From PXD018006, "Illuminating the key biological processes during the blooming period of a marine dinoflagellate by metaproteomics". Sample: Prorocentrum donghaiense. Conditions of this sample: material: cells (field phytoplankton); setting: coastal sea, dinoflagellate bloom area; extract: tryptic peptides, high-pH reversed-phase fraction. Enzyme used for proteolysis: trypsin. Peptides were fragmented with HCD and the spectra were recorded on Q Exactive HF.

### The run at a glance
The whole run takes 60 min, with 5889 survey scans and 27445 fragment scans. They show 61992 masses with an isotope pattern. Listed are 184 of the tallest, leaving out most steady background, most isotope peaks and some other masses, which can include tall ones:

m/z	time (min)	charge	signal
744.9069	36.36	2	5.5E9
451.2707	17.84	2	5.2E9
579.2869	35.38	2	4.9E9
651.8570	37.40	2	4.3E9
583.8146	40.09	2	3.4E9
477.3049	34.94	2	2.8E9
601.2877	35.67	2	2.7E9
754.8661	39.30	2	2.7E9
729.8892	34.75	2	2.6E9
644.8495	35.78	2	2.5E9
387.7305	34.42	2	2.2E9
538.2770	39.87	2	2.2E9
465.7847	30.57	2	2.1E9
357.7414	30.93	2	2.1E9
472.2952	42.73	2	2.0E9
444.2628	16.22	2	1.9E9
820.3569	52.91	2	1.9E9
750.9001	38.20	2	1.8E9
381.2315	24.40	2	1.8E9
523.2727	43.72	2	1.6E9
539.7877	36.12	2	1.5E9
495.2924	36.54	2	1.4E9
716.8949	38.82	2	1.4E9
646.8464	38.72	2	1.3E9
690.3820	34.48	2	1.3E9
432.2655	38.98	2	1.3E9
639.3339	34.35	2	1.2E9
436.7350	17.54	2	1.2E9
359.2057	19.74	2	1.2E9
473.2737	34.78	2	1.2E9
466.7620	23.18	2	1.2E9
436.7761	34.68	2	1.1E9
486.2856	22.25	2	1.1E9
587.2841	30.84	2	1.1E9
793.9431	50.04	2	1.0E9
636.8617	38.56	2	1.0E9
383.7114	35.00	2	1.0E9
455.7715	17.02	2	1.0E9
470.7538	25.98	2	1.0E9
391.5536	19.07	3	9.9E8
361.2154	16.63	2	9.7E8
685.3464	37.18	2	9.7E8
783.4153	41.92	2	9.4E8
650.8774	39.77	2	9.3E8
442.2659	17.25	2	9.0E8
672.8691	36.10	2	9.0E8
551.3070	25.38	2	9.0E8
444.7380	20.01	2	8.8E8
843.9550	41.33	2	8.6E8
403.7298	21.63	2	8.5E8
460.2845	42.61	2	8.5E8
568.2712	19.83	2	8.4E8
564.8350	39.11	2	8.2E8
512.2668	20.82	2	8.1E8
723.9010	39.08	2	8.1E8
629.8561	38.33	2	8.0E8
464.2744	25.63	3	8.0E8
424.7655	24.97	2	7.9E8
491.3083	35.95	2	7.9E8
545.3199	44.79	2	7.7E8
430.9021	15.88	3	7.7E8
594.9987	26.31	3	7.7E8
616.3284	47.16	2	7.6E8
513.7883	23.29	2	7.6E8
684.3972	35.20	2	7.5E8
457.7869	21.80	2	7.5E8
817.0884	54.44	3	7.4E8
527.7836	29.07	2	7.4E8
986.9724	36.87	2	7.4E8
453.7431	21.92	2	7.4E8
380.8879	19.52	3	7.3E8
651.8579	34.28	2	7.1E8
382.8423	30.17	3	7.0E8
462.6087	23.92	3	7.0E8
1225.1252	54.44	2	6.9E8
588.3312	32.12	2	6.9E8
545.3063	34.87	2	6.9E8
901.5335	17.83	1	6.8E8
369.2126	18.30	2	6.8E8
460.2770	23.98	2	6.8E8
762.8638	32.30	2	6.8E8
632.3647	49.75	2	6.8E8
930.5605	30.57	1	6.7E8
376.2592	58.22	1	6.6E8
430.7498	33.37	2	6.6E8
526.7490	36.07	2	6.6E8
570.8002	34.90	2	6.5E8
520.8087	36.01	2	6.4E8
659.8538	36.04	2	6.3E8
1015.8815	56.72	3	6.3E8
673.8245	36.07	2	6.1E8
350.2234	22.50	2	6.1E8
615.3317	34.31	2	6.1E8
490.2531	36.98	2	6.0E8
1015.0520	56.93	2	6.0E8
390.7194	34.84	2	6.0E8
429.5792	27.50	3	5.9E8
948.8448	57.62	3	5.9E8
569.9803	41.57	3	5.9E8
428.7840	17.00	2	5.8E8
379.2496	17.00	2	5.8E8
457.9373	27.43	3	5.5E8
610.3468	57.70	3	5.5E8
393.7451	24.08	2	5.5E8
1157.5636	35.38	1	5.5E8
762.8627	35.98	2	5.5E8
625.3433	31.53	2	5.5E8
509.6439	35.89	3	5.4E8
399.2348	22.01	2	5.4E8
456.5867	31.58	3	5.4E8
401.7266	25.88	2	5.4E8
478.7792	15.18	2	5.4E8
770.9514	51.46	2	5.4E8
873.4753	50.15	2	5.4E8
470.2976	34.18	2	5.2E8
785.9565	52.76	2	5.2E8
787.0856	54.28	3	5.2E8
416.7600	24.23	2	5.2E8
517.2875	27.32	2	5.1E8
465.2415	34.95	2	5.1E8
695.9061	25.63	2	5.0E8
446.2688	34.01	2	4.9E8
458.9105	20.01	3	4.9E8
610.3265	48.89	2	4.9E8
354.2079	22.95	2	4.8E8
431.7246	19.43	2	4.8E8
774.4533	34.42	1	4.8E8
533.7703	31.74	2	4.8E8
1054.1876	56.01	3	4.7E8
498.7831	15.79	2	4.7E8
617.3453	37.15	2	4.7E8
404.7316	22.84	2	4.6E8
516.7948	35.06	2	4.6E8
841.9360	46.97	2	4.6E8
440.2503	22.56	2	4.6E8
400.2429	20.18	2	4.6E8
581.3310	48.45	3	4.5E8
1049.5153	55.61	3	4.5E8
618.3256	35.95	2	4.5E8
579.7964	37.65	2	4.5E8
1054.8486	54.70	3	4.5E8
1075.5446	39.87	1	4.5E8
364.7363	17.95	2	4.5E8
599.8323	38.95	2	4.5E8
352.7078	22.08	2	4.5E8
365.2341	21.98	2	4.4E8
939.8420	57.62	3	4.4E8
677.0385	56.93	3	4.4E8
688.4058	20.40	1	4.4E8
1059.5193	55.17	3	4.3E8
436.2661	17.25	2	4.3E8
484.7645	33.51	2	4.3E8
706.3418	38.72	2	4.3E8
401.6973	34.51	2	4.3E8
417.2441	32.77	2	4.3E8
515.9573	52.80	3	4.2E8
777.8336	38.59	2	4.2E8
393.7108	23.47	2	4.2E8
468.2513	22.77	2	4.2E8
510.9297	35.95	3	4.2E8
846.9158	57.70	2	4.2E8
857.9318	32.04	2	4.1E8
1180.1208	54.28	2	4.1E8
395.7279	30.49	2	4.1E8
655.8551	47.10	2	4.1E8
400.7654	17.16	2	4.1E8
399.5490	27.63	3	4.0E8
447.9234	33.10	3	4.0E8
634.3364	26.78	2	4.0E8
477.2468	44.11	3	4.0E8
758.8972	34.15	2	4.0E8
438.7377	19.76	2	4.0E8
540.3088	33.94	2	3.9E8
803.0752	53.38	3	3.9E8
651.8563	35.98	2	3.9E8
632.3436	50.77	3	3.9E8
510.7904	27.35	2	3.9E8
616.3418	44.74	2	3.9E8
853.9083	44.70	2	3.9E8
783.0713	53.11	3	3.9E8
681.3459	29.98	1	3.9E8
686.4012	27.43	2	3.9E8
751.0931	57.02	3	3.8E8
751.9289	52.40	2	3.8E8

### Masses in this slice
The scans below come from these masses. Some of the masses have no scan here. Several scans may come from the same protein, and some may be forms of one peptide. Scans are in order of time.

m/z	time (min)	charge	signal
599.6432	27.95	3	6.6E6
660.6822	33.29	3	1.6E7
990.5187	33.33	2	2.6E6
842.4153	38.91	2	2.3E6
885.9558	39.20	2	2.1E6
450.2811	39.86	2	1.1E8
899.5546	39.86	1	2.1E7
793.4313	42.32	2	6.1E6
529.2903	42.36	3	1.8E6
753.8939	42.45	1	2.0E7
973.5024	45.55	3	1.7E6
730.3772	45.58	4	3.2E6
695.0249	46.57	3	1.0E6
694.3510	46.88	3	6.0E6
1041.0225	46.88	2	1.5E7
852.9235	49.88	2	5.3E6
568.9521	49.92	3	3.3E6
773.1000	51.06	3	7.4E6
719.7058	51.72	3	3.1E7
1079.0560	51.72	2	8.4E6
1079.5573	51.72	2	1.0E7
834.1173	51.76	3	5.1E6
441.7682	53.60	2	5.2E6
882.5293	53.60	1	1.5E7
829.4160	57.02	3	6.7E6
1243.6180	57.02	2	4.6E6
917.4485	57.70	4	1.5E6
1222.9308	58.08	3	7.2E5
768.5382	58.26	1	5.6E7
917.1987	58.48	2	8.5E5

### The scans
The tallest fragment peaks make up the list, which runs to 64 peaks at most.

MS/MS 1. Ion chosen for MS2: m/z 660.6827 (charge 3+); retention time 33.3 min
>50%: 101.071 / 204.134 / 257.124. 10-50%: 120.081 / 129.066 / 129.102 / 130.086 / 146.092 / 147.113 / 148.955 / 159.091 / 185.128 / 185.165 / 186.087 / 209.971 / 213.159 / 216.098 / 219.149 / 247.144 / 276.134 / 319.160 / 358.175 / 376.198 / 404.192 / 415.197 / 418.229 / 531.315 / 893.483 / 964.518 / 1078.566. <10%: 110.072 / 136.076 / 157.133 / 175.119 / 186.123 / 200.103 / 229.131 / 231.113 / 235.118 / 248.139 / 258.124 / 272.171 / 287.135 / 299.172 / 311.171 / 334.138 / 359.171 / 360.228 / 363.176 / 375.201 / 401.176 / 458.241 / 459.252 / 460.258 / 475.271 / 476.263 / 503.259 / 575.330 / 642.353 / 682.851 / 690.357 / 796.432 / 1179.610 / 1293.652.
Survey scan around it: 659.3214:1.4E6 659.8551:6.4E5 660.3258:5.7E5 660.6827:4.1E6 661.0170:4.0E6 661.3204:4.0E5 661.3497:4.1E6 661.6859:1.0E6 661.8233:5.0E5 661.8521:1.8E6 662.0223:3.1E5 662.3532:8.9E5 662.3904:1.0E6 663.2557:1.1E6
Assigned peaks:
147.113 y1
204.134 y2
319.160 y3
418.229 y4
531.315 y5
796.432 y7
893.483 y8
964.518 y9
1078.566 y10
1179.610 y11
1293.652 y12
682.851 y13(2+)
129.066 b2
257.124 b3
404.192 b4
503.259 b5
129.102 y1-H2O
130.086 y1-NH3
186.123 y2-H2O
101.071 a2
229.131 a3
376.198 a4
157.133 int(LA-CO)
185.128 int(LA)
185.165 int(VL-CO)
186.087 int(AN)
200.103 int(AQ)
213.159 int(VL)
216.098 int(NT)
219.149 int(FV-CO)
235.118 int(PH)
247.144 int(FV)
248.139 int(QF-CO)
276.134 int(QF)
287.135 int(ANT)
299.172 int(LAN)
360.228 int(FVL)
363.176 int(PHQ)
375.201 int(QFV)
401.176 int(ANTN)
476.263 int(PHQL)
575.330 int(PHQLV)
690.357 int(PHQLVD)
110.072 imm H
120.081 imm F
Possible peptides:
- GAQFVLANTNAPHQLVDGK, very high
Source protein: Galactokinase (PCOR1329_LOCUS60794, A0ABN9VSG2, Prorocentrum cordatum)

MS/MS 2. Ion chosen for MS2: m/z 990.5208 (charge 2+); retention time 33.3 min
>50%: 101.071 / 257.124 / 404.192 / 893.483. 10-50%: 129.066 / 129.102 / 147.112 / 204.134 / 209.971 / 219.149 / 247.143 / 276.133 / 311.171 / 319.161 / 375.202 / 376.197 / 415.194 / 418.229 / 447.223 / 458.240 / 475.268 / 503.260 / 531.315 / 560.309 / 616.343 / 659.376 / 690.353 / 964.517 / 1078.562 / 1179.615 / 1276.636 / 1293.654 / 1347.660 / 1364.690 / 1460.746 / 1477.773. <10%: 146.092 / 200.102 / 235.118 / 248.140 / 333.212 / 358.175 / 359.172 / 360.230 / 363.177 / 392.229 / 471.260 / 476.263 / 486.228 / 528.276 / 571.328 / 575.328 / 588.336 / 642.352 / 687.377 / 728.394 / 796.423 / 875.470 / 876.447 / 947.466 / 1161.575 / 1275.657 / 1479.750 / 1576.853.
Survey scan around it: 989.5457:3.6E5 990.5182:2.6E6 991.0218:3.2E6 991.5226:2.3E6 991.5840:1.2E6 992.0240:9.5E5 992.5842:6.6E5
The same neutral mass as scan 1, at another charge and at about the same time. The peaks in common include that scan's y4, y5, y7, y8, y9, y10, y11 and y12.
Assigned peaks:
147.112 y1
204.134 y2
319.161 y3
418.229 y4
531.315 y5
659.376 y6
796.423 y7
893.483 y8
964.517 y9
1078.562 y10
1179.615 y11
1293.654 y12
1364.690 y13
1477.773 y14
1576.853 y15
129.066 b2
257.124 b3
404.192 b4
503.260 b5
616.343 b6
687.377 b7
129.102 y1-H2O
875.470 y8-H2O
1276.636 y12-NH3
1347.660 y13-NH3
1460.746 y14-NH3
101.071 a2
376.197 a4
475.268 a5
200.102 int(AQ)
219.149 int(FV-CO)
235.118 int(PH)
247.143 int(FV)
248.140 int(QF-CO)
276.133 int(QF)
360.230 int(FVL)
363.177 int(PHQ)
375.202 int(QFV)
476.263 int(PHQL)
575.328 int(PHQLV)
690.353 int(PHQLVD)
Possible peptides:
- GAQFVLANTNAPHQLVDGK, very high
Source protein: Galactokinase (PCOR1329_LOCUS60794, A0ABN9VSG2, Prorocentrum cordatum)

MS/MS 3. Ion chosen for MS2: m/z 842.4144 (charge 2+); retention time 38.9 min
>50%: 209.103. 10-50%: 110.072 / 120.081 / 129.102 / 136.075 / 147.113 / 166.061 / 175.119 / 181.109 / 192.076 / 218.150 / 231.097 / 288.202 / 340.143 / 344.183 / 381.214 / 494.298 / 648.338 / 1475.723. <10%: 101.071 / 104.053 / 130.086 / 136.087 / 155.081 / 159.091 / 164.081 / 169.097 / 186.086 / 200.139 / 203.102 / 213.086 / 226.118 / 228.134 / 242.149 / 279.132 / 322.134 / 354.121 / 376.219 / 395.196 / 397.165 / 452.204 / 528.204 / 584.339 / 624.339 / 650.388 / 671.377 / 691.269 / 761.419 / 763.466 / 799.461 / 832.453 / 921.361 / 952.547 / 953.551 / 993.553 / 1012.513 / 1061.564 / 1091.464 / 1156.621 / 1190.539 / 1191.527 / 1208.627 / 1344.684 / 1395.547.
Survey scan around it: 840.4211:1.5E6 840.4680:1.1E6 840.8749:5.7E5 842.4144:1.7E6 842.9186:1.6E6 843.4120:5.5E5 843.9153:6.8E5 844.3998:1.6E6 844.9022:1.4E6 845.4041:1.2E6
Assigned peaks:
147.113 y1
218.150 y2
381.214 y3
494.298 y4
650.388 y6
763.466 y7
993.553 y9
1156.621 y10
1344.684 y12
1475.723 y13
209.103 b2
340.143 b3
397.165 b4
528.204 b5
691.269 b6
921.361 b8
1091.464 b10
1190.539 b11
129.102 y1-H2O
130.086 y1-NH3
200.139 y2-H2O
322.134 b3-H2O
181.109 a2
203.102 int(TE-CO)
213.086 int(TE-H2O)
231.097 int(TE)
344.183 int(TEL)
104.053 imm M
110.072 imm H
136.075 imm Y
Possible peptides:
- AHMGMYTELGVLYAK, very high
Source protein: Clathrin heavy chain (PCOR1329_LOCUS56914, A0ABN9VCX2, Prorocentrum cordatum)

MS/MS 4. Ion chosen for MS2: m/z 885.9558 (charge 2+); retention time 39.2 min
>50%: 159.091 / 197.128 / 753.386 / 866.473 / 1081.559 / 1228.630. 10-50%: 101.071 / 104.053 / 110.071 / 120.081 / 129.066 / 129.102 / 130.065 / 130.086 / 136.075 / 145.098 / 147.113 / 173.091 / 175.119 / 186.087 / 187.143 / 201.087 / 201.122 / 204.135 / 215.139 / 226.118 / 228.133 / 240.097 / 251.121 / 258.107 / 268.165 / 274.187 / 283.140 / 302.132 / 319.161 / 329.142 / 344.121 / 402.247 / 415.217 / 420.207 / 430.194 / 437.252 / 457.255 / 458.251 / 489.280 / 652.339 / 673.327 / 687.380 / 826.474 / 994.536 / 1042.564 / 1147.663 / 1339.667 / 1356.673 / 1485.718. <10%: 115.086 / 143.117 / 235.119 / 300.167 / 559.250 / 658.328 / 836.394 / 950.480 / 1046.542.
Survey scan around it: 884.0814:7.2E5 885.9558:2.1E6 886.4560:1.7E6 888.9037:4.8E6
Assigned peaks:
175.119 y1
274.187 y2
402.247 y3
489.280 y4
652.339 y5
753.386 y6
866.473 y7
994.536 y8
1081.559 y9
1228.630 y10
1356.673 y11
1485.718 y12
215.139 b2
415.217 b4
1339.667 y11-NH3
197.128 b2-H2O
268.165 b3-H2O
673.327 b6-NH3
187.143 a2
145.098 int(TA-CO)
173.091 int(TA)
201.087 int(AE)
228.133 int(QV)
240.097 int(EQ-H2O)
258.107 int(EQ)
302.132 int(TAE)
329.142 int(AEQ)
430.194 int(TAEQ)
101.071 imm Q
120.081 imm F
136.075 imm Y
Possible peptides:
- ITAEQFSQLTYSQVR, very high
Source protein: Uncharacterized protein (PCOR1329_LOCUS5913, A0ABN9PTQ1, Prorocentrum cordatum)

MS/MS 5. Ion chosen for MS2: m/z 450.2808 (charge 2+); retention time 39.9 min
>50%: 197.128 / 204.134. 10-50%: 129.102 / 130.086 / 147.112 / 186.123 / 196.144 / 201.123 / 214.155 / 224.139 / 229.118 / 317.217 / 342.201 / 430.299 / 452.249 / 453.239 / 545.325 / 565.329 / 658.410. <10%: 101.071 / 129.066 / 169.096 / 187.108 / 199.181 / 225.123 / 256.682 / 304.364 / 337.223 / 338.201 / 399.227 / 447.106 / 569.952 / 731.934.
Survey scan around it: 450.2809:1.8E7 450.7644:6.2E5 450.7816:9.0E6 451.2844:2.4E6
Assigned peaks:
147.112 y1
204.134 y2
317.217 y3
430.299 y4
545.325 y5
658.410 y6
129.102 y1-H2O
130.086 y1-NH3
186.123 y2-H2O
187.108 y2-NH3
224.139 b2-H2O
225.123 b2-NH3
337.223 b3-H2O
338.201 b3-NH3
452.249 b4-H2O
453.239 b4-NH3
565.329 b5-H2O
101.071 a1
214.155 a2
201.123 int(ID-CO)
229.118 int(ID)
342.201 int(LID)
Possible peptides:
- QLIDLLGK, very high
Source protein: PCI domain-containing protein (PCOR1329_LOCUS64424, A0ABN9W960, Prorocentrum cordatum)

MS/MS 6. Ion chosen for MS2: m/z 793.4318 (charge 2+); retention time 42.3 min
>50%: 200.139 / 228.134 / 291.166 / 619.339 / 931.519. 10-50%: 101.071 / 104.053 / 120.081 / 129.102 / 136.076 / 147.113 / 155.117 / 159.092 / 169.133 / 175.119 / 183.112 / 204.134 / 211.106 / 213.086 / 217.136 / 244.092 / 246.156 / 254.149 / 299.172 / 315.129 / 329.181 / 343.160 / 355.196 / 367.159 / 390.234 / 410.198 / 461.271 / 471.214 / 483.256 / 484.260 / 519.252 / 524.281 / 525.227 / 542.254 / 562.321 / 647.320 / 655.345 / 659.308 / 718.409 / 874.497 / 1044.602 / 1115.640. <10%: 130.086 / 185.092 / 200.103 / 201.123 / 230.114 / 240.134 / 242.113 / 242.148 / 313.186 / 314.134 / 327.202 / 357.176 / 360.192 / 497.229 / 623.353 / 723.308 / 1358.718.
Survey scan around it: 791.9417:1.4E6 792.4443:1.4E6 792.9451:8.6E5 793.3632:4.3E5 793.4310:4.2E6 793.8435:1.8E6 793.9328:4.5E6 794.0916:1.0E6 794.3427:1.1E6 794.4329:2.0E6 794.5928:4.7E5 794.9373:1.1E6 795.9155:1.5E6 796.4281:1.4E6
Assigned peaks:
147.113 y1
204.134 y2
291.166 y3
390.234 y4
461.271 y5
562.321 y6
619.339 y7
718.409 y8
874.497 y10
931.519 y11
1044.602 y12
1115.640 y13
1358.718 y15
228.134 b2
343.160 b3
471.214 b4
542.254 b5
655.345 b6
129.102 y1-H2O
130.086 y1-NH3
211.106 b2-NH3
525.227 b5-NH3
200.139 a2
200.103 int(QA)
230.114 int(GTA)
242.148 int(ALG)
244.092 int(DQ)
299.172 int(ALGG)
313.186 int(QAL)
315.129 int(DQA)
327.202 int(LGGV)
329.181 int(VGTA)
357.176 int(LDQ)
101.071 imm Q
Possible peptides:
- NLDQALGGVVGTAVSGK, very high
Source protein: Cytochrome P450 (PCOR1329_LOCUS15495, A0ABN9QXU2, Prorocentrum cordatum)

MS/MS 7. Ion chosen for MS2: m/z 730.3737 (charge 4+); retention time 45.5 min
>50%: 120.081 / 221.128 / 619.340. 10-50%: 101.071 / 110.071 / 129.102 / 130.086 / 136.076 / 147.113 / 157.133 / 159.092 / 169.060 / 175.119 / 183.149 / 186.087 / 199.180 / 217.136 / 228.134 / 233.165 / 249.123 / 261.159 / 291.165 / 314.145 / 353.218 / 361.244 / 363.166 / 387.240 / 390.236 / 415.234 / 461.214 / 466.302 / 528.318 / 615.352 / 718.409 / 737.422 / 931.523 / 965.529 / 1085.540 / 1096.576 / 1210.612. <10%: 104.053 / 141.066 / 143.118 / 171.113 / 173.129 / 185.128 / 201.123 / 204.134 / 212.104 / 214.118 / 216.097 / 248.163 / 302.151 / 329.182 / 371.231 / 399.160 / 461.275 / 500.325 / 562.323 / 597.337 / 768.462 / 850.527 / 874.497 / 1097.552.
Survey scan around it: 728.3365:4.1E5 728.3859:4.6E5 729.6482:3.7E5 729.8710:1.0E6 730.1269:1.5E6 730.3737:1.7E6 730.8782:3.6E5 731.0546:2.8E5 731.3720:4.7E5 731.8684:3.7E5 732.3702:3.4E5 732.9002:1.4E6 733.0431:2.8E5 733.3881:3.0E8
Assigned peaks:
147.113 y1
204.134 y2
291.165 y3
390.236 y4
461.275 y5
562.323 y6
619.340 y7
718.409 y8
874.497 y10
931.523 y11
186.087 b2
314.145 b3
461.214 b4
129.102 y1-H2O
130.086 y1-NH3
169.060 b2-NH3
214.118 int(GGV)
228.134 int(LGG)
329.182 int(VGTA)
101.071 imm Q
110.071 imm H
120.081 imm F
Possible peptides:
- ANQFIFTEHDKN(deam)LDQALGGVVGTAVSGK via the M+1 peak, moderate
- ANQFIFTEHDKNLDQ(deam)ALGGVVGTAVSGK via the M+1 peak, very low
- ANQFIFTEHDKNLDQALGGVVGTAVSGK via the M+2 peak, very low
The extra dalton could be deamidation or an isotope peak.
Source protein: Cytochrome P450 (PCOR1329_LOCUS15495, A0ABN9QXU2, Prorocentrum cordatum)

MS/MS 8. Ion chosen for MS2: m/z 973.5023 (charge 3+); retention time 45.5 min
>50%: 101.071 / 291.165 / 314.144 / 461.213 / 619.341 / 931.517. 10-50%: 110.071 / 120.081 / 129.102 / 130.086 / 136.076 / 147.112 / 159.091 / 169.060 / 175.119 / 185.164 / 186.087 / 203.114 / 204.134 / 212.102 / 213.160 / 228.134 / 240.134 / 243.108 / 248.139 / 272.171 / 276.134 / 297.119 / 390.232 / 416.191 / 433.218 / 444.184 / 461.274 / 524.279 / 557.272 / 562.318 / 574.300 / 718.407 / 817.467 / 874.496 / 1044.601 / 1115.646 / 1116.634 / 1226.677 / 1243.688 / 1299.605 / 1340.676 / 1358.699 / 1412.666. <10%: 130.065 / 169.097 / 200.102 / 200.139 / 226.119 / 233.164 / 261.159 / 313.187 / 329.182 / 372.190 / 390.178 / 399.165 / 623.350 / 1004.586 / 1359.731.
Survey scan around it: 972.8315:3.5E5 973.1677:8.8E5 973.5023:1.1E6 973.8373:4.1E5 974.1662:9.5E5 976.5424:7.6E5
Assigned peaks:
147.112 y1
204.134 y2
291.165 y3
390.232 y4
461.274 y5
562.318 y6
619.341 y7
718.407 y8
817.467 y9
874.496 y10
931.517 y11
1044.601 y12
1115.646 y13
1243.688 y14
186.087 b2
314.144 b3
461.213 b4
574.300 b5
129.102 y1-H2O
130.086 y1-NH3
1226.677 y14-NH3
169.060 b2-NH3
297.119 b3-NH3
444.184 b4-NH3
557.272 b5-NH3
433.218 a4
200.102 int(QA)
200.139 int(NL-CO)
228.134 int(NL)
233.164 int(FI-CO)
243.108 int(NQ)
248.139 int(QF-CO)
261.159 int(FI)
276.134 int(QF)
313.187 int(QAL)
329.182 int(VGTA)
390.178 int(NQF)
101.071 imm Q
110.071 imm H
120.081 imm F
Possible peptides:
- ANQFIFTEHDKNLDQALGGVVGTAVSGK via the M+2 peak, high
Source protein: Cytochrome P450 (PCOR1329_LOCUS15495, A0ABN9QXU2, Prorocentrum cordatum)

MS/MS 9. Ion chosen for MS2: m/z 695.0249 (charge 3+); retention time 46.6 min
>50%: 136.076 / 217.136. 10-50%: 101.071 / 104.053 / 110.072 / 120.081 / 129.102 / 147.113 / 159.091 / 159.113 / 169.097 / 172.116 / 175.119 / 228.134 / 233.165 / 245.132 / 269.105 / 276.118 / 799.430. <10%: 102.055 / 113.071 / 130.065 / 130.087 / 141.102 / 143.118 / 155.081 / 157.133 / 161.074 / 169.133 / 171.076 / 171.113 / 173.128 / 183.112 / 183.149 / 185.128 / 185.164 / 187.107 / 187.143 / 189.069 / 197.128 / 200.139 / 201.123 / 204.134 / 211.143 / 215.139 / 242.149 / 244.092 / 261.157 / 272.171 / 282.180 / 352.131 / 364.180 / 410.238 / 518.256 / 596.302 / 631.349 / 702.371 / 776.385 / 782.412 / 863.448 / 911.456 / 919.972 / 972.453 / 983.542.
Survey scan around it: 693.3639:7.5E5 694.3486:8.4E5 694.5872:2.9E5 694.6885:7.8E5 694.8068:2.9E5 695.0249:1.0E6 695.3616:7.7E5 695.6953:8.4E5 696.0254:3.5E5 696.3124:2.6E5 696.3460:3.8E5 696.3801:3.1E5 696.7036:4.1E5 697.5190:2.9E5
Assigned peaks:
147.113 y1
204.134 y2
518.256 y5
631.349 y6
702.371 y7
799.430 y8
983.542 y10
189.069 b2
352.131 b3
129.102 y1-H2O
130.087 y1-NH3
187.107 y2-NH3
782.412 y8-NH3
161.074 a2
242.149 int(AVA)
244.092 int(ADG)
282.180 int(ALP)
410.238 int(PALQ)
596.302 int(PALQAD)
101.071 imm Q
104.053 imm M
136.076 imm Y
Possible peptides:
- GMYLGYDQAVALPALQADGK via the M+2 peak, high
Source protein: Uncharacterized protein (PCOR1329_LOCUS5913, A0ABN9PTQ1, Prorocentrum cordatum)

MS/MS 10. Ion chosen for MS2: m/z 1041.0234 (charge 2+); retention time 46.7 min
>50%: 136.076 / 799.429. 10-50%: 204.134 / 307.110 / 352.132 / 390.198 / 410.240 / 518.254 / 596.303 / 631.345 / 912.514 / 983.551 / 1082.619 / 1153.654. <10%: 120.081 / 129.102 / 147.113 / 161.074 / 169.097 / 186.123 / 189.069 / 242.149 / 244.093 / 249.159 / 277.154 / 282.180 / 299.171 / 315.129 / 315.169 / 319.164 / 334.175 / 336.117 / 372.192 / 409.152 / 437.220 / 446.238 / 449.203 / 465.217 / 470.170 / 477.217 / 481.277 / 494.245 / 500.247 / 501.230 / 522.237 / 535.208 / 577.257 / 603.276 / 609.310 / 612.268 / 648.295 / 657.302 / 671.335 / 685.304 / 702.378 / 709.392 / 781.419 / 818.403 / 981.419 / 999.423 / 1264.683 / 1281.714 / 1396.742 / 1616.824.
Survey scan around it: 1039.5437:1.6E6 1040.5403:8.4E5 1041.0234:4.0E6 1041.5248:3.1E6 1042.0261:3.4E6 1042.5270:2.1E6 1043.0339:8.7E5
Assigned peaks:
147.113 y1
204.134 y2
319.164 y3
390.198 y4
518.254 y5
631.345 y6
702.378 y7
799.429 y8
912.514 y9
983.551 y10
1082.619 y11
1153.654 y12
1281.714 y13
1396.742 y14
1616.824 y16
189.069 b2
352.132 b3
465.217 b4
522.237 b5
685.304 b6
999.423 b9
129.102 y1-H2O
186.123 y2-H2O
500.247 y5-H2O
501.230 y5-NH3
781.419 y8-H2O
1264.683 y13-NH3
981.419 b9-H2O
161.074 a2
437.220 a4
494.245 a5
657.302 a6
169.097 int(PA)
242.149 int(LQ)
244.093 int(DQ)
249.159 int(YL-CO)
277.154 int(YL)
282.180 int(ALP)
299.171 int(QAV)
315.129 int(DQA)
334.175 int(YLG)
336.117 int(GYD)
410.240 int(PALQ)
449.203 int(LGYD)
481.277 int(PALQA)
596.303 int(PALQAD)
136.076 imm Y
Possible peptides:
- GMYLGYDQAVALPALQADGK, very high
Source protein: Uncharacterized protein (PCOR1329_LOCUS5913, A0ABN9PTQ1, Prorocentrum cordatum)

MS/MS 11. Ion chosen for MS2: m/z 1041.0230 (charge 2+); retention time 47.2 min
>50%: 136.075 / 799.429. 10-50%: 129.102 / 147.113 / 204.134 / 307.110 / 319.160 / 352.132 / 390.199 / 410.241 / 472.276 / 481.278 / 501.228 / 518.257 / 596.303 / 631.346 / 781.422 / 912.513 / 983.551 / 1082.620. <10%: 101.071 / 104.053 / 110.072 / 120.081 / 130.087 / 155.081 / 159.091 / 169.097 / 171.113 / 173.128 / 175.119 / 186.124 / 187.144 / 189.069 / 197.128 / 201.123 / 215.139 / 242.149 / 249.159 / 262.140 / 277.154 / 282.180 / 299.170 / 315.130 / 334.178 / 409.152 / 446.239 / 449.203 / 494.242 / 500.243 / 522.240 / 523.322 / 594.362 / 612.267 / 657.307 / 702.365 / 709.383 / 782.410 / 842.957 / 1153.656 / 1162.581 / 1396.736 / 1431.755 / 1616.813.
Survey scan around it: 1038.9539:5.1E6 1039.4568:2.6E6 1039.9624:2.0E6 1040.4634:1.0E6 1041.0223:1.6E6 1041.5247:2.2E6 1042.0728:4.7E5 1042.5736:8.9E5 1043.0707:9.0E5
The same precursor as scan 10. The peaks in common include that scan's y6, y8, y9, y10, y11, y12, y14 and y16.
Assigned peaks:
147.113 y1
204.134 y2
319.160 y3
390.199 y4
518.257 y5
631.346 y6
799.429 y8
912.513 y9
983.551 y10
1082.620 y11
1153.656 y12
1396.736 y14
1616.813 y16
189.069 b2
352.132 b3
522.240 b5
129.102 y1-H2O
130.087 y1-NH3
186.124 y2-H2O
500.243 y5-H2O
501.228 y5-NH3
781.422 y8-H2O
782.410 y8-NH3
494.242 a5
169.097 int(PA)
171.113 int(LG)
242.149 int(LQ)
249.159 int(YL-CO)
277.154 int(YL)
282.180 int(ALP)
299.170 int(QAV)
315.130 int(DQA)
334.178 int(YLG)
410.241 int(PALQ)
449.203 int(LGYD)
481.278 int(PALQA)
596.303 int(PALQAD)
101.071 imm Q
104.053 imm M
136.075 imm Y
Possible peptides:
- GMYLGYDQAVALPALQADGK, very high
Source protein: Uncharacterized protein (PCOR1329_LOCUS5913, A0ABN9PTQ1, Prorocentrum cordatum)

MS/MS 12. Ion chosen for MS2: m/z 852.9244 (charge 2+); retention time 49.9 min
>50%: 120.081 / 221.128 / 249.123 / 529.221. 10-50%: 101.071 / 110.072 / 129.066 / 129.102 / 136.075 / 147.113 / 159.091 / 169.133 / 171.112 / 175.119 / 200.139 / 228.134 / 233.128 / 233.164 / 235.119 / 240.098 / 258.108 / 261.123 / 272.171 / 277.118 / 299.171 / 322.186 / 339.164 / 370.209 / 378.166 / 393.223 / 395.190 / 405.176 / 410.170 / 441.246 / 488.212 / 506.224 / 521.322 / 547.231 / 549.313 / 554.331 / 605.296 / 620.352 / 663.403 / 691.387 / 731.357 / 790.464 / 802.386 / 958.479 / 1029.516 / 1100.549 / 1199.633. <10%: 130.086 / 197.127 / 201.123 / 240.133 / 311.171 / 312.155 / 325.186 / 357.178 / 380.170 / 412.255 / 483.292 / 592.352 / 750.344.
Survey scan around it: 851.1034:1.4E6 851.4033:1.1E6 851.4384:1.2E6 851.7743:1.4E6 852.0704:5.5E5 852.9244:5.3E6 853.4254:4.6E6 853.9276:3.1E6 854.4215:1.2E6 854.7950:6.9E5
Assigned peaks:
410.170 y3
547.231 y4
731.357 y6
802.386 y7
958.479 y9
1029.516 y10
1100.549 y11
1199.633 y12
249.123 b2
378.166 b3
506.224 b4
605.296 b5
529.221 y4-H2O
488.212 b4-H2O
221.128 a2
129.066 int(AG)
171.112 int(VA)
200.139 int(QV-CO)
228.134 int(QV)
233.128 int(PY-CO)
235.119 int(HP)
240.098 int(EQ-H2O)
258.108 int(EQ)
261.123 int(PY)
277.118 int(FE)
299.171 int(QVA)
322.186 int(AIH)
339.164 int(EQV-H2O)
357.178 int(EQV)
370.209 int(QVAA)
393.223 int(AAIH)
405.176 int(FEQ)
101.071 imm Q
110.072 imm H
120.081 imm F
136.075 imm Y
Possible peptides:
- TFEQVAAGVAAIHPYM, very high
Source protein: Ribosomal protein eL8/eL30/eS12/Gadd45 domain-containing protein (PCOR1329_LOCUS30686, A0ABN9SLP5, Prorocentrum cordatum)

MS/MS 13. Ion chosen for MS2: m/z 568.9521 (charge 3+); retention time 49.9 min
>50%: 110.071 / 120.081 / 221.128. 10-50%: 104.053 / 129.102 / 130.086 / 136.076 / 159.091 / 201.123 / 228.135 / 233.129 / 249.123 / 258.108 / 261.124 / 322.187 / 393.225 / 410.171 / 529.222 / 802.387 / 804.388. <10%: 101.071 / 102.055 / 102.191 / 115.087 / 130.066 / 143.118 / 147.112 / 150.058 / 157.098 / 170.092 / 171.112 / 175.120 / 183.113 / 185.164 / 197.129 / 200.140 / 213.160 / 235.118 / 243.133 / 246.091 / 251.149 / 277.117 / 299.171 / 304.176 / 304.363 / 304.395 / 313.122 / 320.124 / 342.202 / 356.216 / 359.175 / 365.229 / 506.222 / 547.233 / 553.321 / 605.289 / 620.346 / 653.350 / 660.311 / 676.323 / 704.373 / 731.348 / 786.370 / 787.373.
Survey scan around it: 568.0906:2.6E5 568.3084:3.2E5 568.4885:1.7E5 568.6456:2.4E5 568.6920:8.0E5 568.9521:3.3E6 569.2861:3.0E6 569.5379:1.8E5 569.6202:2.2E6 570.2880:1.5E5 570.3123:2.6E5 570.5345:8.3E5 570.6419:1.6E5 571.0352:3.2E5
Same neutral mass as scan 12, in a different charge state and at about the same time. Recurring here: that scan's b2, b4, b5, y3, y4, y6 and y7.
Assigned peaks:
150.058 y1
313.122 y2
410.171 y3
547.233 y4
660.311 y5
731.348 y6
802.387 y7
249.123 b2
506.222 b4
605.289 b5
676.323 b6
804.388 b8
529.222 y4-H2O
786.370 b8-H2O
787.373 b8-NH3
221.128 a2
129.102 int(GV-CO)
143.118 int(VA-CO)
157.098 int(GV)
171.112 int(VA)
200.140 int(QV-CO)
228.135 int(QV)
233.129 int(PY-CO)
235.118 int(HP)
251.149 int(IH)
258.108 int(EQ)
261.124 int(PY)
277.117 int(FE)
299.171 int(QVA)
322.187 int(AIH)
393.225 int(AAIH)
101.071 imm Q
102.055 imm E
104.053 imm M
110.071 imm H
120.081 imm F
136.076 imm Y
Possible peptides:
- TFEQVAAGVAAIHPYM, very high
Source protein: Ribosomal protein eL8/eL30/eS12/Gadd45 domain-containing protein (PCOR1329_LOCUS30686, A0ABN9SLP5, Prorocentrum cordatum)

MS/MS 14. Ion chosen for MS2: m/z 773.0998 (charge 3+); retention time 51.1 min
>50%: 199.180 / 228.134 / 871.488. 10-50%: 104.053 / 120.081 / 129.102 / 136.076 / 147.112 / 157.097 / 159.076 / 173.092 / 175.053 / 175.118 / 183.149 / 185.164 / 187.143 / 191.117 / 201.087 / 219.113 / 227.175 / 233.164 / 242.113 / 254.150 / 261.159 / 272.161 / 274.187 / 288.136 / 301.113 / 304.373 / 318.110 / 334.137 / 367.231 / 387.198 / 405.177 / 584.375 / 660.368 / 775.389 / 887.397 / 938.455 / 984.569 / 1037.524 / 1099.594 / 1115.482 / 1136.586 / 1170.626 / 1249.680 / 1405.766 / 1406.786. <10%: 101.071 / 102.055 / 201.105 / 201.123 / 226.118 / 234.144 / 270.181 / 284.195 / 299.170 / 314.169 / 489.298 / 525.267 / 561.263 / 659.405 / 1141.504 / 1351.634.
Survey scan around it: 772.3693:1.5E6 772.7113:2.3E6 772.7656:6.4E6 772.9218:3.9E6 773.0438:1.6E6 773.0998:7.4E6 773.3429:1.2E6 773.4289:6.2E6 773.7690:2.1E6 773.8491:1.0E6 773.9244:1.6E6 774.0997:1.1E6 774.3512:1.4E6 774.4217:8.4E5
Assigned peaks:
175.118 y1
274.187 y2
660.368 y5
775.389 y6
938.455 y7
1037.524 y8
1136.586 y9
1249.680 y10
1405.766 y12
227.175 b2
284.195 b3
367.231 b4-H2O
199.180 a2
228.134 int(GIG)
254.150 int(LGT-H2O)
270.181 int(IGV)
272.161 int(LGT)
299.170 int(QGI)
301.113 int(DQG)
101.071 imm Q
102.055 imm E
136.076 imm Y
Possible peptides:
- LLGTLDQGIGVLVVYDKEEVR via the M+1 peak, very high
Source protein: PCI domain-containing protein (PCOR1329_LOCUS64424, A0ABN9W960, Prorocentrum cordatum)

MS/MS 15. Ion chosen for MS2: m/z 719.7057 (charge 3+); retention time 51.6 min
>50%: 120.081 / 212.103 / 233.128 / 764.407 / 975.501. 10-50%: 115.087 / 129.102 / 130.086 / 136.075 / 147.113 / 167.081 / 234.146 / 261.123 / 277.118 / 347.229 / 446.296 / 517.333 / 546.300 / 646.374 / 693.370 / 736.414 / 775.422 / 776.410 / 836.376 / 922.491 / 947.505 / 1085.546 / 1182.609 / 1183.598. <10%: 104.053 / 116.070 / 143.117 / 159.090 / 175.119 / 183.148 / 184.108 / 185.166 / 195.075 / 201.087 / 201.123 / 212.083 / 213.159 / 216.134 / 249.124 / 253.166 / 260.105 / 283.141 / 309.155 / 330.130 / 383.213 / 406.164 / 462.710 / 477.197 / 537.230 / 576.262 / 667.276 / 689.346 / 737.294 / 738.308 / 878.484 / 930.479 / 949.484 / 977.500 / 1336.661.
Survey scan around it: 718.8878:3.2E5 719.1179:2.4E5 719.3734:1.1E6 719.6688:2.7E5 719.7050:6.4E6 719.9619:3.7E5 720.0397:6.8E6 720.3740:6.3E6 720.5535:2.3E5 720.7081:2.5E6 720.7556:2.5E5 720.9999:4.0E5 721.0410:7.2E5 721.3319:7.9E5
Assigned peaks:
147.113 y1
234.146 y2
347.229 y3
446.296 y4
517.333 y5
646.374 y6
775.422 y7
922.491 y8
1085.546 y9
1182.609 y10
546.300 b4
693.370 b5
764.407 b6
975.501 b8
129.102 y1-H2O
130.086 y1-NH3
216.134 y2-H2O
253.166 b2-NH3
736.414 a6
947.505 a8
184.108 int(PN-CO)
185.166 int(VL-CO)
201.087 int(EA)
201.123 int(LS)
212.103 int(PN)
213.159 int(VL)
233.128 int(PY-CO)
249.124 int(FE-CO)
261.123 int(PY)
277.118 int(FE)
283.141 int(APN)
309.155 int(PNP)
330.130 int(EEA)
477.197 int(FEEA)
537.230 int(PYFE)
120.081 imm F
136.075 imm Y
Possible peptides:
- LRFEFAPNPYFEEAVLSK, very high
Source protein: Nucleosome assembly protein (PCOR1329_LOCUS72183, A0ABN9X018, Prorocentrum cordatum)

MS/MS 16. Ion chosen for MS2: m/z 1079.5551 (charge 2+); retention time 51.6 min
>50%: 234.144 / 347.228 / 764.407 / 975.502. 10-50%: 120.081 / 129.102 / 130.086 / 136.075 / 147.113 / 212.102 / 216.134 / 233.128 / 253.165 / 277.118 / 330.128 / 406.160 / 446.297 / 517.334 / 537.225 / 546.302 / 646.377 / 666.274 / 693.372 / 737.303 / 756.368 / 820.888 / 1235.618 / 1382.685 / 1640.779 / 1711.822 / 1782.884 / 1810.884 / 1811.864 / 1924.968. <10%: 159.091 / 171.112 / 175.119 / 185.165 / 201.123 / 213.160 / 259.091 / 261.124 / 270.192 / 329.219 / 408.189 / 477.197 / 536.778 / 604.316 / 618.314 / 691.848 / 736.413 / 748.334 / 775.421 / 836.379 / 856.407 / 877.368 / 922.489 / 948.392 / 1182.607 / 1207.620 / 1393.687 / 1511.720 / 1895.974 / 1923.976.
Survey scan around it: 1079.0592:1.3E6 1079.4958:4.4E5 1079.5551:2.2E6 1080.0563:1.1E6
Assigned peaks:
147.113 y1
234.144 y2
347.228 y3
446.297 y4
517.334 y5
646.377 y6
775.421 y7
922.489 y8
1182.607 y10
1393.687 y12
270.192 b2
546.302 b4
693.372 b5
764.407 b6
975.502 b8
536.778 b9(2+)
1235.618 b10
618.314 b10(2+)
1382.685 b11
691.848 b11(2+)
1511.720 b12
756.368 b12(2+)
1640.779 b13
820.888 b13(2+)
1711.822 b14
856.407 b14(2+)
1810.884 b15
1923.976 b16
129.102 y1-H2O
130.086 y1-NH3
216.134 y2-H2O
329.219 y3-H2O
253.165 b2-NH3
736.413 a6
1207.620 a10
1782.884 a15
1895.974 a16
171.112 int(AV)
185.165 int(VL-CO)
201.123 int(LS)
212.102 int(PN)
213.160 int(VL)
233.128 int(PY-CO)
259.091 int(EE)
261.124 int(PY)
277.118 int(FE)
330.128 int(EEA)
406.160 int(FEE)
408.189 int(PYF)
477.197 int(FEEA)
666.274 int(PYFEE)
748.334 int(PNPYFE)
120.081 imm F
136.075 imm Y
1924.968 b16 M+1
Possible peptides:
- LRFEFAPNPYFEEAVLSK via the M+1 peak, very high
Source protein: Nucleosome assembly protein (PCOR1329_LOCUS72183, A0ABN9X018, Prorocentrum cordatum)

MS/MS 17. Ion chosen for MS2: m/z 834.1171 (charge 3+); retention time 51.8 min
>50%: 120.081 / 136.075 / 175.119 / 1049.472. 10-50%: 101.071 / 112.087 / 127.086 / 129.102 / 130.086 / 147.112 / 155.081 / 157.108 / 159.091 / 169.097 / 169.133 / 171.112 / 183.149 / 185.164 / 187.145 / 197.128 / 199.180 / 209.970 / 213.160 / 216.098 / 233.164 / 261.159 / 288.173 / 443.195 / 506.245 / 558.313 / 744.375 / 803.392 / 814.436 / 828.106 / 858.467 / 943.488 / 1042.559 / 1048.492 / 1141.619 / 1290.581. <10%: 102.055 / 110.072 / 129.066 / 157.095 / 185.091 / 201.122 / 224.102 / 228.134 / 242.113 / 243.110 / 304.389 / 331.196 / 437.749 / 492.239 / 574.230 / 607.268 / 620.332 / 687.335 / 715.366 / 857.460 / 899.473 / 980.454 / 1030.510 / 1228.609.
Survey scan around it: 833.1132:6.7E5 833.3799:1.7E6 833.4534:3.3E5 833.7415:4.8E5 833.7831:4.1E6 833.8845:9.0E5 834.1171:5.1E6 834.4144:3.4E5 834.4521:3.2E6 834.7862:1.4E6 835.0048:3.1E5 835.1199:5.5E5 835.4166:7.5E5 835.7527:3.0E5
Assigned peaks:
175.119 y1
288.173 y4(2+)
437.749 y7(2+)
715.366 b6
814.436 b7
943.488 b8
1042.559 b9
1141.619 b10
157.108 y1-H2O
558.313 y4-NH3
744.375 y6-NH3
857.460 y7-NH3
1228.609 y10-NH3
828.106 parent-NH3(3+)
101.071 imm Q
102.055 imm E
112.087 imm R-NH3
120.081 imm F
858.467 y7-NH3 M+1
Possible peptides:
- RNETTLVEVVLNQELGEPFRR via the M+1 peak, high
Source protein: sulfoacetaldehyde acetyltransferase (PCOR1329_LOCUS12455, A0ABN9QJ84, Prorocentrum cordatum)

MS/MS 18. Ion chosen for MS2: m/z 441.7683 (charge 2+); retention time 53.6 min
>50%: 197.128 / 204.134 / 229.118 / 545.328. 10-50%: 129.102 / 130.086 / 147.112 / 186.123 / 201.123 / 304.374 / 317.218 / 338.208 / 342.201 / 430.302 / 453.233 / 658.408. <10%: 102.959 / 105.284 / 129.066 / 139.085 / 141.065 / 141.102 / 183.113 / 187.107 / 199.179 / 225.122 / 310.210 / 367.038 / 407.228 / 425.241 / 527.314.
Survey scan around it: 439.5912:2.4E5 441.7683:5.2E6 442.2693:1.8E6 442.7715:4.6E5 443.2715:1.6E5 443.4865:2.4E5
Relative to scan 5, the neutral mass is about 17.02 Da lighter. The peaks in common include that scan's y1, y2, y3, y4, y5 and y6.
Assigned peaks:
147.112 y1
204.134 y2
317.218 y3
430.302 y4
545.328 y5
658.408 y6
225.122 b2
338.208 b3
453.233 b4
129.102 y1-H2O
130.086 y1-NH3
186.123 y2-H2O
187.107 y2-NH3
527.314 y5-H2O
197.128 a2
310.210 a3
425.241 a4
201.123 int(ID-CO)
229.118 int(ID)
342.201 int(LID)
Possible peptides:
- (pyro)-QLIDLLGK, very high
Source protein: PCI domain-containing protein (PCOR1329_LOCUS64424, A0ABN9W960, Prorocentrum cordatum)

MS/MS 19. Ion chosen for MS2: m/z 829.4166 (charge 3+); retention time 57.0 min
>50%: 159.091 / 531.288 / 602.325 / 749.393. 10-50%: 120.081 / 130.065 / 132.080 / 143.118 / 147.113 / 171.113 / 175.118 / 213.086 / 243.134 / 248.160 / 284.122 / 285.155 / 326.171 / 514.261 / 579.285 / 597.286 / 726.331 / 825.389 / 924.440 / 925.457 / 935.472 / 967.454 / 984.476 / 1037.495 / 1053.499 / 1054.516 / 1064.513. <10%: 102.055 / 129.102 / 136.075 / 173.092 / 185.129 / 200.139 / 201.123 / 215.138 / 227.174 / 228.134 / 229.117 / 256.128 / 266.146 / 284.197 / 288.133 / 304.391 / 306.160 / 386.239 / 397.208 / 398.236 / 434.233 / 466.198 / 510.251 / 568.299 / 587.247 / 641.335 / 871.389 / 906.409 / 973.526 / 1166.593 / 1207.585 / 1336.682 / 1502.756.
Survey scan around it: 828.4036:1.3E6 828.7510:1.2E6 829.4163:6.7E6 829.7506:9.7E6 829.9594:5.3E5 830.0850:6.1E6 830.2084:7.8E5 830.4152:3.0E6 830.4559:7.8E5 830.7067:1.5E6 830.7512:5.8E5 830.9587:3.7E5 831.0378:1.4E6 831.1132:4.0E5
Assigned peaks:
175.118 y1
434.233 y4
531.288 y5
266.146 y5(2+)
602.325 y6
749.393 y7
935.472 y8
1064.513 y9
1502.756 y13
171.113 b2
285.155 b3
398.236 b4
641.335 b6
871.389 b8
984.476 b9
514.261 y5-NH3
967.454 b9-NH3
143.118 a2
200.139 int(NL-CO)
201.123 int(DL-CO)
213.086 int(PD)
215.138 int(IE-CO)
227.174 int(LI)
228.134 int(NL)
229.117 int(DL)
243.134 int(IE)
256.128 int(PGT)
326.171 int(DLP)
568.299 int(PDLIE)
102.055 imm E
120.081 imm F
159.091 imm W
Possible peptides:
- AVNLGWDDLPDLIEWFAPGTTR, very high
Source protein: VDE lipocalin domain-containing protein (PCOR1329_LOCUS35708, A0ABN9T5C2, Prorocentrum cordatum)

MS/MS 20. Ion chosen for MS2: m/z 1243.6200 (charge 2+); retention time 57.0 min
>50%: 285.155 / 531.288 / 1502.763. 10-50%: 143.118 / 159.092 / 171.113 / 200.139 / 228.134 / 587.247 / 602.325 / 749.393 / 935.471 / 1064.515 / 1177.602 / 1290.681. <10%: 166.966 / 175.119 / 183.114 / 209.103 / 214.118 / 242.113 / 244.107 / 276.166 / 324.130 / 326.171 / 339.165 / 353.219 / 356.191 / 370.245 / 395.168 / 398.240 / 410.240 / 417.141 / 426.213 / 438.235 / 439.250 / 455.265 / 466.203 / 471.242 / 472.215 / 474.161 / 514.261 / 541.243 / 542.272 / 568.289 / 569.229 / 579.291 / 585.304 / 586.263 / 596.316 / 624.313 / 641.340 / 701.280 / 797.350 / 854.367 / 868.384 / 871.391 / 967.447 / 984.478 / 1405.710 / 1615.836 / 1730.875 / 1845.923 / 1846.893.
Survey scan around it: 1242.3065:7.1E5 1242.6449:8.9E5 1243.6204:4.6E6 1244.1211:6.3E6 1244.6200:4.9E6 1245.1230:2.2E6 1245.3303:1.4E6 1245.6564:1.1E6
The same neutral mass as scan 19, at another charge and at about the same time. Recurring here: scan 19's b9, y1, y5, y6, y7, y8, y9 and y13.
Assigned peaks:
175.119 y1
276.166 y2
531.288 y5
602.325 y6
749.393 y7
935.471 y8
1064.515 y9
1177.602 y10
1290.681 y11
1405.710 y12
1502.763 y13
1615.836 y14
1730.875 y15
171.113 b2
285.155 b3
398.240 b4
455.265 b5
641.340 b6
871.391 b8
984.478 b9
514.261 y5-NH3
585.304 y6-NH3
438.235 b5-NH3
624.313 b6-NH3
854.367 b8-NH3
967.447 b9-NH3
143.118 a2
370.245 a4
200.139 int(NL-CO)
214.118 int(VN)
228.134 int(NL)
244.107 int(GW)
326.171 int(DLP)
417.141 int(WDD)
471.242 int(DLIE)
474.161 int(GWDD)
159.092 imm W
Possible peptides:
- AVNLGWDDLPDLIEWFAPGTTR, very high
Source protein: VDE lipocalin domain-containing protein (PCOR1329_LOCUS35708, A0ABN9T5C2, Prorocentrum cordatum)

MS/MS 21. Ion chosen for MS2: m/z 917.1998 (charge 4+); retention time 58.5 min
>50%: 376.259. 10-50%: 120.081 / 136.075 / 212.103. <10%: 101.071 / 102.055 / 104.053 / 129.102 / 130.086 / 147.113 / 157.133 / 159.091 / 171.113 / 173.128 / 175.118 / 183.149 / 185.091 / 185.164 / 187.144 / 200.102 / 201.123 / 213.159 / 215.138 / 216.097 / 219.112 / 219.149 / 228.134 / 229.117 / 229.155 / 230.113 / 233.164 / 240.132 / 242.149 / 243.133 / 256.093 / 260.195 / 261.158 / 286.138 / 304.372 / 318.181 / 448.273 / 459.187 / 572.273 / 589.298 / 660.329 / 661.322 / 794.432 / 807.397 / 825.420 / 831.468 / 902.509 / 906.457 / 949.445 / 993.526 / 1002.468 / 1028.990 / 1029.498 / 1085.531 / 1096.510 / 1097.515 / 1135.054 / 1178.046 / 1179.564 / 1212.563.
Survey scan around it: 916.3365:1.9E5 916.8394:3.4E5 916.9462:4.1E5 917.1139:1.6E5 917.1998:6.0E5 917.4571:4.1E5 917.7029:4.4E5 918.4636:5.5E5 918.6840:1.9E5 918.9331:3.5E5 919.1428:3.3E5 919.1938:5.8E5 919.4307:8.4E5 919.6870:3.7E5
Assigned peaks:
147.113 y1
448.273 y4
794.432 y7
1097.515 y10
1212.563 y11
1028.990 y18(2+)
1178.046 y21(2+)
1179.564 y32(3+)
230.113 b2
825.420 b7
129.102 y1-H2O
130.086 y1-NH3
229.155 y2-NH3
212.103 b2-H2O
589.298 b5-H2O
660.329 b6-H2O
661.322 b6-NH3
807.397 b7-H2O
906.457 b8-H2O
101.071 a1
286.138 int(VEG)
318.181 int(AFV)
102.055 imm E
104.053 imm M
120.081 imm F
136.075 imm Y
1029.498 y18(2+) M+1
Possible peptides:
- QTYTIAFVEGSLSPNPITFKEEDGMDFQATTVK via the M+1 peak, low
- QTYTIAFVEGSLSPNPLTFKEEDGMDFQATTVK via the M+1 peak, low
The sequence fits with Ile and with Leu.
Source protein: Uncharacterized protein (PCOR1329_LOCUS5913, A0ABN9PTQ1, Prorocentrum cordatum)

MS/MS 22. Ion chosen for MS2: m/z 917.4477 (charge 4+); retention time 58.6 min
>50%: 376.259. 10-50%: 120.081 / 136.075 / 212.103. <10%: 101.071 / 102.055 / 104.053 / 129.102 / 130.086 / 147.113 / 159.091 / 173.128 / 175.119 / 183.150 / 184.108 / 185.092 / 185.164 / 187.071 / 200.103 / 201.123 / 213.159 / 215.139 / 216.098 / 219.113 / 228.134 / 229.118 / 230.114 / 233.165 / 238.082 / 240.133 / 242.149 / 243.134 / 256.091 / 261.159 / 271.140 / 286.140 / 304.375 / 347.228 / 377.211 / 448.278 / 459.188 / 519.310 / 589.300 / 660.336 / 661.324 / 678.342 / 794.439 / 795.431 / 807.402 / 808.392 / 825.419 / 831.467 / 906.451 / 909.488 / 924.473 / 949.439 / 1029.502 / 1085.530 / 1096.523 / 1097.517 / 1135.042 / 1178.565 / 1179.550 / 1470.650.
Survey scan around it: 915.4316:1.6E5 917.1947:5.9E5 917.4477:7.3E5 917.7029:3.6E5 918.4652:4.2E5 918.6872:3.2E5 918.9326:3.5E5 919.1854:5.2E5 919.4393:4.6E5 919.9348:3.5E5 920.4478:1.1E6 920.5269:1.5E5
Assigned peaks:
147.113 y1
347.228 y3
448.278 y4
519.310 y5
794.439 y7
1097.517 y10
1470.650 y13
1135.042 y20(2+)
1178.565 y21(2+)
230.114 b2
678.342 b6
825.419 b7
924.473 b8
129.102 y1-H2O
130.086 y1-NH3
212.103 b2-H2O
589.300 b5-H2O
660.336 b6-H2O
661.324 b6-NH3
807.402 b7-H2O
808.392 b7-NH3
1179.550 b11-H2O
101.071 a1
173.128 int(SL-CO)
185.092 int(SP)
187.071 int(EG)
200.103 int(QA)
201.123 int(SL)
215.139 int(TI)
219.113 int(AF)
229.118 int(VE)
286.140 int(VEG)
102.055 imm E
104.053 imm M
120.081 imm F
136.075 imm Y
Possible peptides:
- QTYTIAFVEGSLSPN(deam)PITFKEEDGMDFQATTVK via the M+1 peak, moderate
- QTYTIAFVEGSLSPNPITFKEEDGMDFQATTVK via the M+2 peak, very low
- QTYTIAFVEGSLSPNPLTFKEEDGMDFQATTVK via the M+2 peak, very low
Source protein: Uncharacterized protein (PCOR1329_LOCUS5913, A0ABN9PTQ1, Prorocentrum cordatum)

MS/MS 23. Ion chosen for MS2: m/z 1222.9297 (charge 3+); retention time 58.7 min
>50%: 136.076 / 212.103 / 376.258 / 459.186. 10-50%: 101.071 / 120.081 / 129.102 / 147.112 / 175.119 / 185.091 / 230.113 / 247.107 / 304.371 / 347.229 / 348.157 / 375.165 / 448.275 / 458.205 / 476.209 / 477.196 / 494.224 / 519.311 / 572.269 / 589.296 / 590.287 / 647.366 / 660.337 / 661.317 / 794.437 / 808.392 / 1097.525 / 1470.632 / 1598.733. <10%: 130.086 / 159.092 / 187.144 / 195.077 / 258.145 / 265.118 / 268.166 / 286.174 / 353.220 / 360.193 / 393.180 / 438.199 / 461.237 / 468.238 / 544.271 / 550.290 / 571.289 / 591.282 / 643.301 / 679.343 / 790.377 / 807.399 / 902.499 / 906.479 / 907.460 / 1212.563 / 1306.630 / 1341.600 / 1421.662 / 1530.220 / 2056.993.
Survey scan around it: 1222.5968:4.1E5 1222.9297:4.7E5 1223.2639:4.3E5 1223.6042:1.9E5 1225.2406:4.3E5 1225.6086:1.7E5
Assigned peaks:
147.112 y1
347.229 y3
448.275 y4
519.311 y5
647.366 y6
794.437 y7
1097.525 y10
1212.563 y11
1341.600 y12
1470.632 y13
1598.733 y14
2056.993 y18
1306.630 y24(2+)
230.113 b2
393.180 b3
494.224 b4
129.102 y1-H2O
130.086 y1-NH3
212.103 b2-H2O
375.165 b3-H2O
476.209 b4-H2O
477.196 b4-NH3
589.296 b5-H2O
590.287 b5-NH3
660.337 b6-H2O
661.317 b6-NH3
807.399 b7-H2O
808.392 b7-NH3
906.479 b8-H2O
907.460 b8-NH3
101.071 a1
185.091 int(SP)
247.107 int(TY-H2O)
258.145 int(KE)
265.118 int(TY)
268.166 int(TIA-H2O)
286.174 int(TIA)
120.081 imm F
136.076 imm Y
Possible peptides:
- QTYTIAFVEGSLSPNPITFKEEDGMDFQATTVK via the M+2 peak, low
- QTYTIAFVEGSLSPNPLTFKEEDGMDFQATTVK via the M+2 peak, low
The sequence fits with Ile and with Leu.
Source protein: Uncharacterized protein (PCOR1329_LOCUS5913, A0ABN9PTQ1, Prorocentrum cordatum)

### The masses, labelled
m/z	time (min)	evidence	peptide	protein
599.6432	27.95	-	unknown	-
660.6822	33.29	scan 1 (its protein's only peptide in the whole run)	GAQFVLANTNAPHQLVDGK	Galactokinase (A0ABN9VSG2) (rests on one peptide)
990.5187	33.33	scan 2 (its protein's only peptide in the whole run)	GAQFVLANTNAPHQLVDGK	Galactokinase (A0ABN9VSG2) (rests on one peptide)
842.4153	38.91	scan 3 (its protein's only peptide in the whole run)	AHMGMYTELGVLYAK	Clathrin heavy chain (A0ABN9VCX2) (rests on one peptide)
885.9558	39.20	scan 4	ITAEQFSQLTYSQVR	Uncharacterized protein (A0ABN9PTQ1)
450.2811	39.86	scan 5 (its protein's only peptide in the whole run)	QLIDLLGK	PCI domain-containing protein (A0ABN9W960) (rests on one peptide)
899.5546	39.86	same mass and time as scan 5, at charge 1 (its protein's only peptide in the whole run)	QLIDLLGK	PCI domain-containing protein (A0ABN9W960) (rests on one peptide)
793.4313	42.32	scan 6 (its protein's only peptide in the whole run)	NLDQALGGVVGTAVSGK	Cytochrome P450 (A0ABN9QXU2) (rests on one peptide)
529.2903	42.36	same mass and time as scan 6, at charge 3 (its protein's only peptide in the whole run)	NLDQALGGVVGTAVSGK	Cytochrome P450 (A0ABN9QXU2) (rests on one peptide)
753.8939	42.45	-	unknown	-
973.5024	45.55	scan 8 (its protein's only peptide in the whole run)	ANQFIFTEHDKNLDQALGGVVGTAVSGK via the M+2 peak	Cytochrome P450 (A0ABN9QXU2) (rests on one peptide)
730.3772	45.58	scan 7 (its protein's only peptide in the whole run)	ANQFIFTEHDKN(deam)LDQALGGVVGTAVSGK via the M+1 peak (uncertain)	Cytochrome P450 (A0ABN9QXU2) (rests on one peptide)
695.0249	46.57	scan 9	GMYLGYDQAVALPALQADGK via the M+2 peak	Uncharacterized protein (A0ABN9PTQ1)
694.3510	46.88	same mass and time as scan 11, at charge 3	GMYLGYDQAVALPALQADGK	Uncharacterized protein (A0ABN9PTQ1)
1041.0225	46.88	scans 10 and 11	GMYLGYDQAVALPALQADGK	Uncharacterized protein (A0ABN9PTQ1)
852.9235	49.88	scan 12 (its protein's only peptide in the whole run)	TFEQVAAGVAAIHPYM	Ribosomal protein eL8/eL30/eS12/Gadd45 domain-containing protein (A0ABN9SLP5) (rests on one peptide)
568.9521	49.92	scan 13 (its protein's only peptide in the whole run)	TFEQVAAGVAAIHPYM	Ribosomal protein eL8/eL30/eS12/Gadd45 domain-containing protein (A0ABN9SLP5) (rests on one peptide)
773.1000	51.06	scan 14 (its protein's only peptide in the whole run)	LLGTLDQGIGVLVVYDKEEVR via the M+1 peak	PCI domain-containing protein (A0ABN9W960) (rests on one peptide)
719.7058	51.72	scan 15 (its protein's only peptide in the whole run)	LRFEFAPNPYFEEAVLSK	Nucleosome assembly protein (A0ABN9X018) (rests on one peptide)
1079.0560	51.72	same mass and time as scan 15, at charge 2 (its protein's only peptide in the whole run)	LRFEFAPNPYFEEAVLSK	Nucleosome assembly protein (A0ABN9X018) (rests on one peptide)
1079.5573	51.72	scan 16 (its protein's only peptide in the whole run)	LRFEFAPNPYFEEAVLSK via the M+1 peak	Nucleosome assembly protein (A0ABN9X018) (rests on one peptide)
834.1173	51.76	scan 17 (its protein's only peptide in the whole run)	RNETTLVEVVLNQELGEPFRR via the M+1 peak	sulfoacetaldehyde acetyltransferase (A0ABN9QJ84) (rests on one peptide)
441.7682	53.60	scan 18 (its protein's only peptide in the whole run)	(pyro)-QLIDLLGK	PCI domain-containing protein (A0ABN9W960) (rests on one peptide)
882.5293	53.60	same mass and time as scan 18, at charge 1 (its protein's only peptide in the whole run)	(pyro)-QLIDLLGK	PCI domain-containing protein (A0ABN9W960) (rests on one peptide)
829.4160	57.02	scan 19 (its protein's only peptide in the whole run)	AVNLGWDDLPDLIEWFAPGTTR	VDE lipocalin domain-containing protein (A0ABN9T5C2) (rests on one peptide)
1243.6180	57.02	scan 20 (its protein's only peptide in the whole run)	AVNLGWDDLPDLIEWFAPGTTR	VDE lipocalin domain-containing protein (A0ABN9T5C2) (rests on one peptide)
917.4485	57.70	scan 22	QTYTIAFVEGSLSPN(deam)PITFKEEDGMDFQATTVK via the M+1 peak (I or L uncertain)	Uncharacterized protein (A0ABN9PTQ1)
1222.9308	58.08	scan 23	QTYTIAFVEGSLSPNPITFKEEDGMDFQATTVK via the M+2 peak (I or L uncertain)	Uncharacterized protein (A0ABN9PTQ1)
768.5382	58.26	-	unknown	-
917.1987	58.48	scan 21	QTYTIAFVEGSLSPNPITFKEEDGMDFQATTVK via the M+1 peak (I or L uncertain)	Uncharacterized protein (A0ABN9PTQ1)

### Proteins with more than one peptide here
- Scans 4, 9, 10, 11, 21, 22 and 23: 3 peptides of Uncharacterized protein (PCOR1329_LOCUS5913, A0ABN9PTQ1, Prorocentrum cordatum). These scans cover residues 80-94, 151-183 and 235-254 of its 642 residues.
- Scans 5, 14 and 18: 2 peptides of PCI domain-containing protein (PCOR1329_LOCUS64424, A0ABN9W960, Prorocentrum cordatum). These scans cover residues 12-19 and 300-320 of its 348 residues.
- Scans 6, 7 and 8: 2 peptides of Cytochrome P450 (PCOR1329_LOCUS15495, A0ABN9QXU2, Prorocentrum cordatum). These scans cover residues 70-97 of its 494 residues.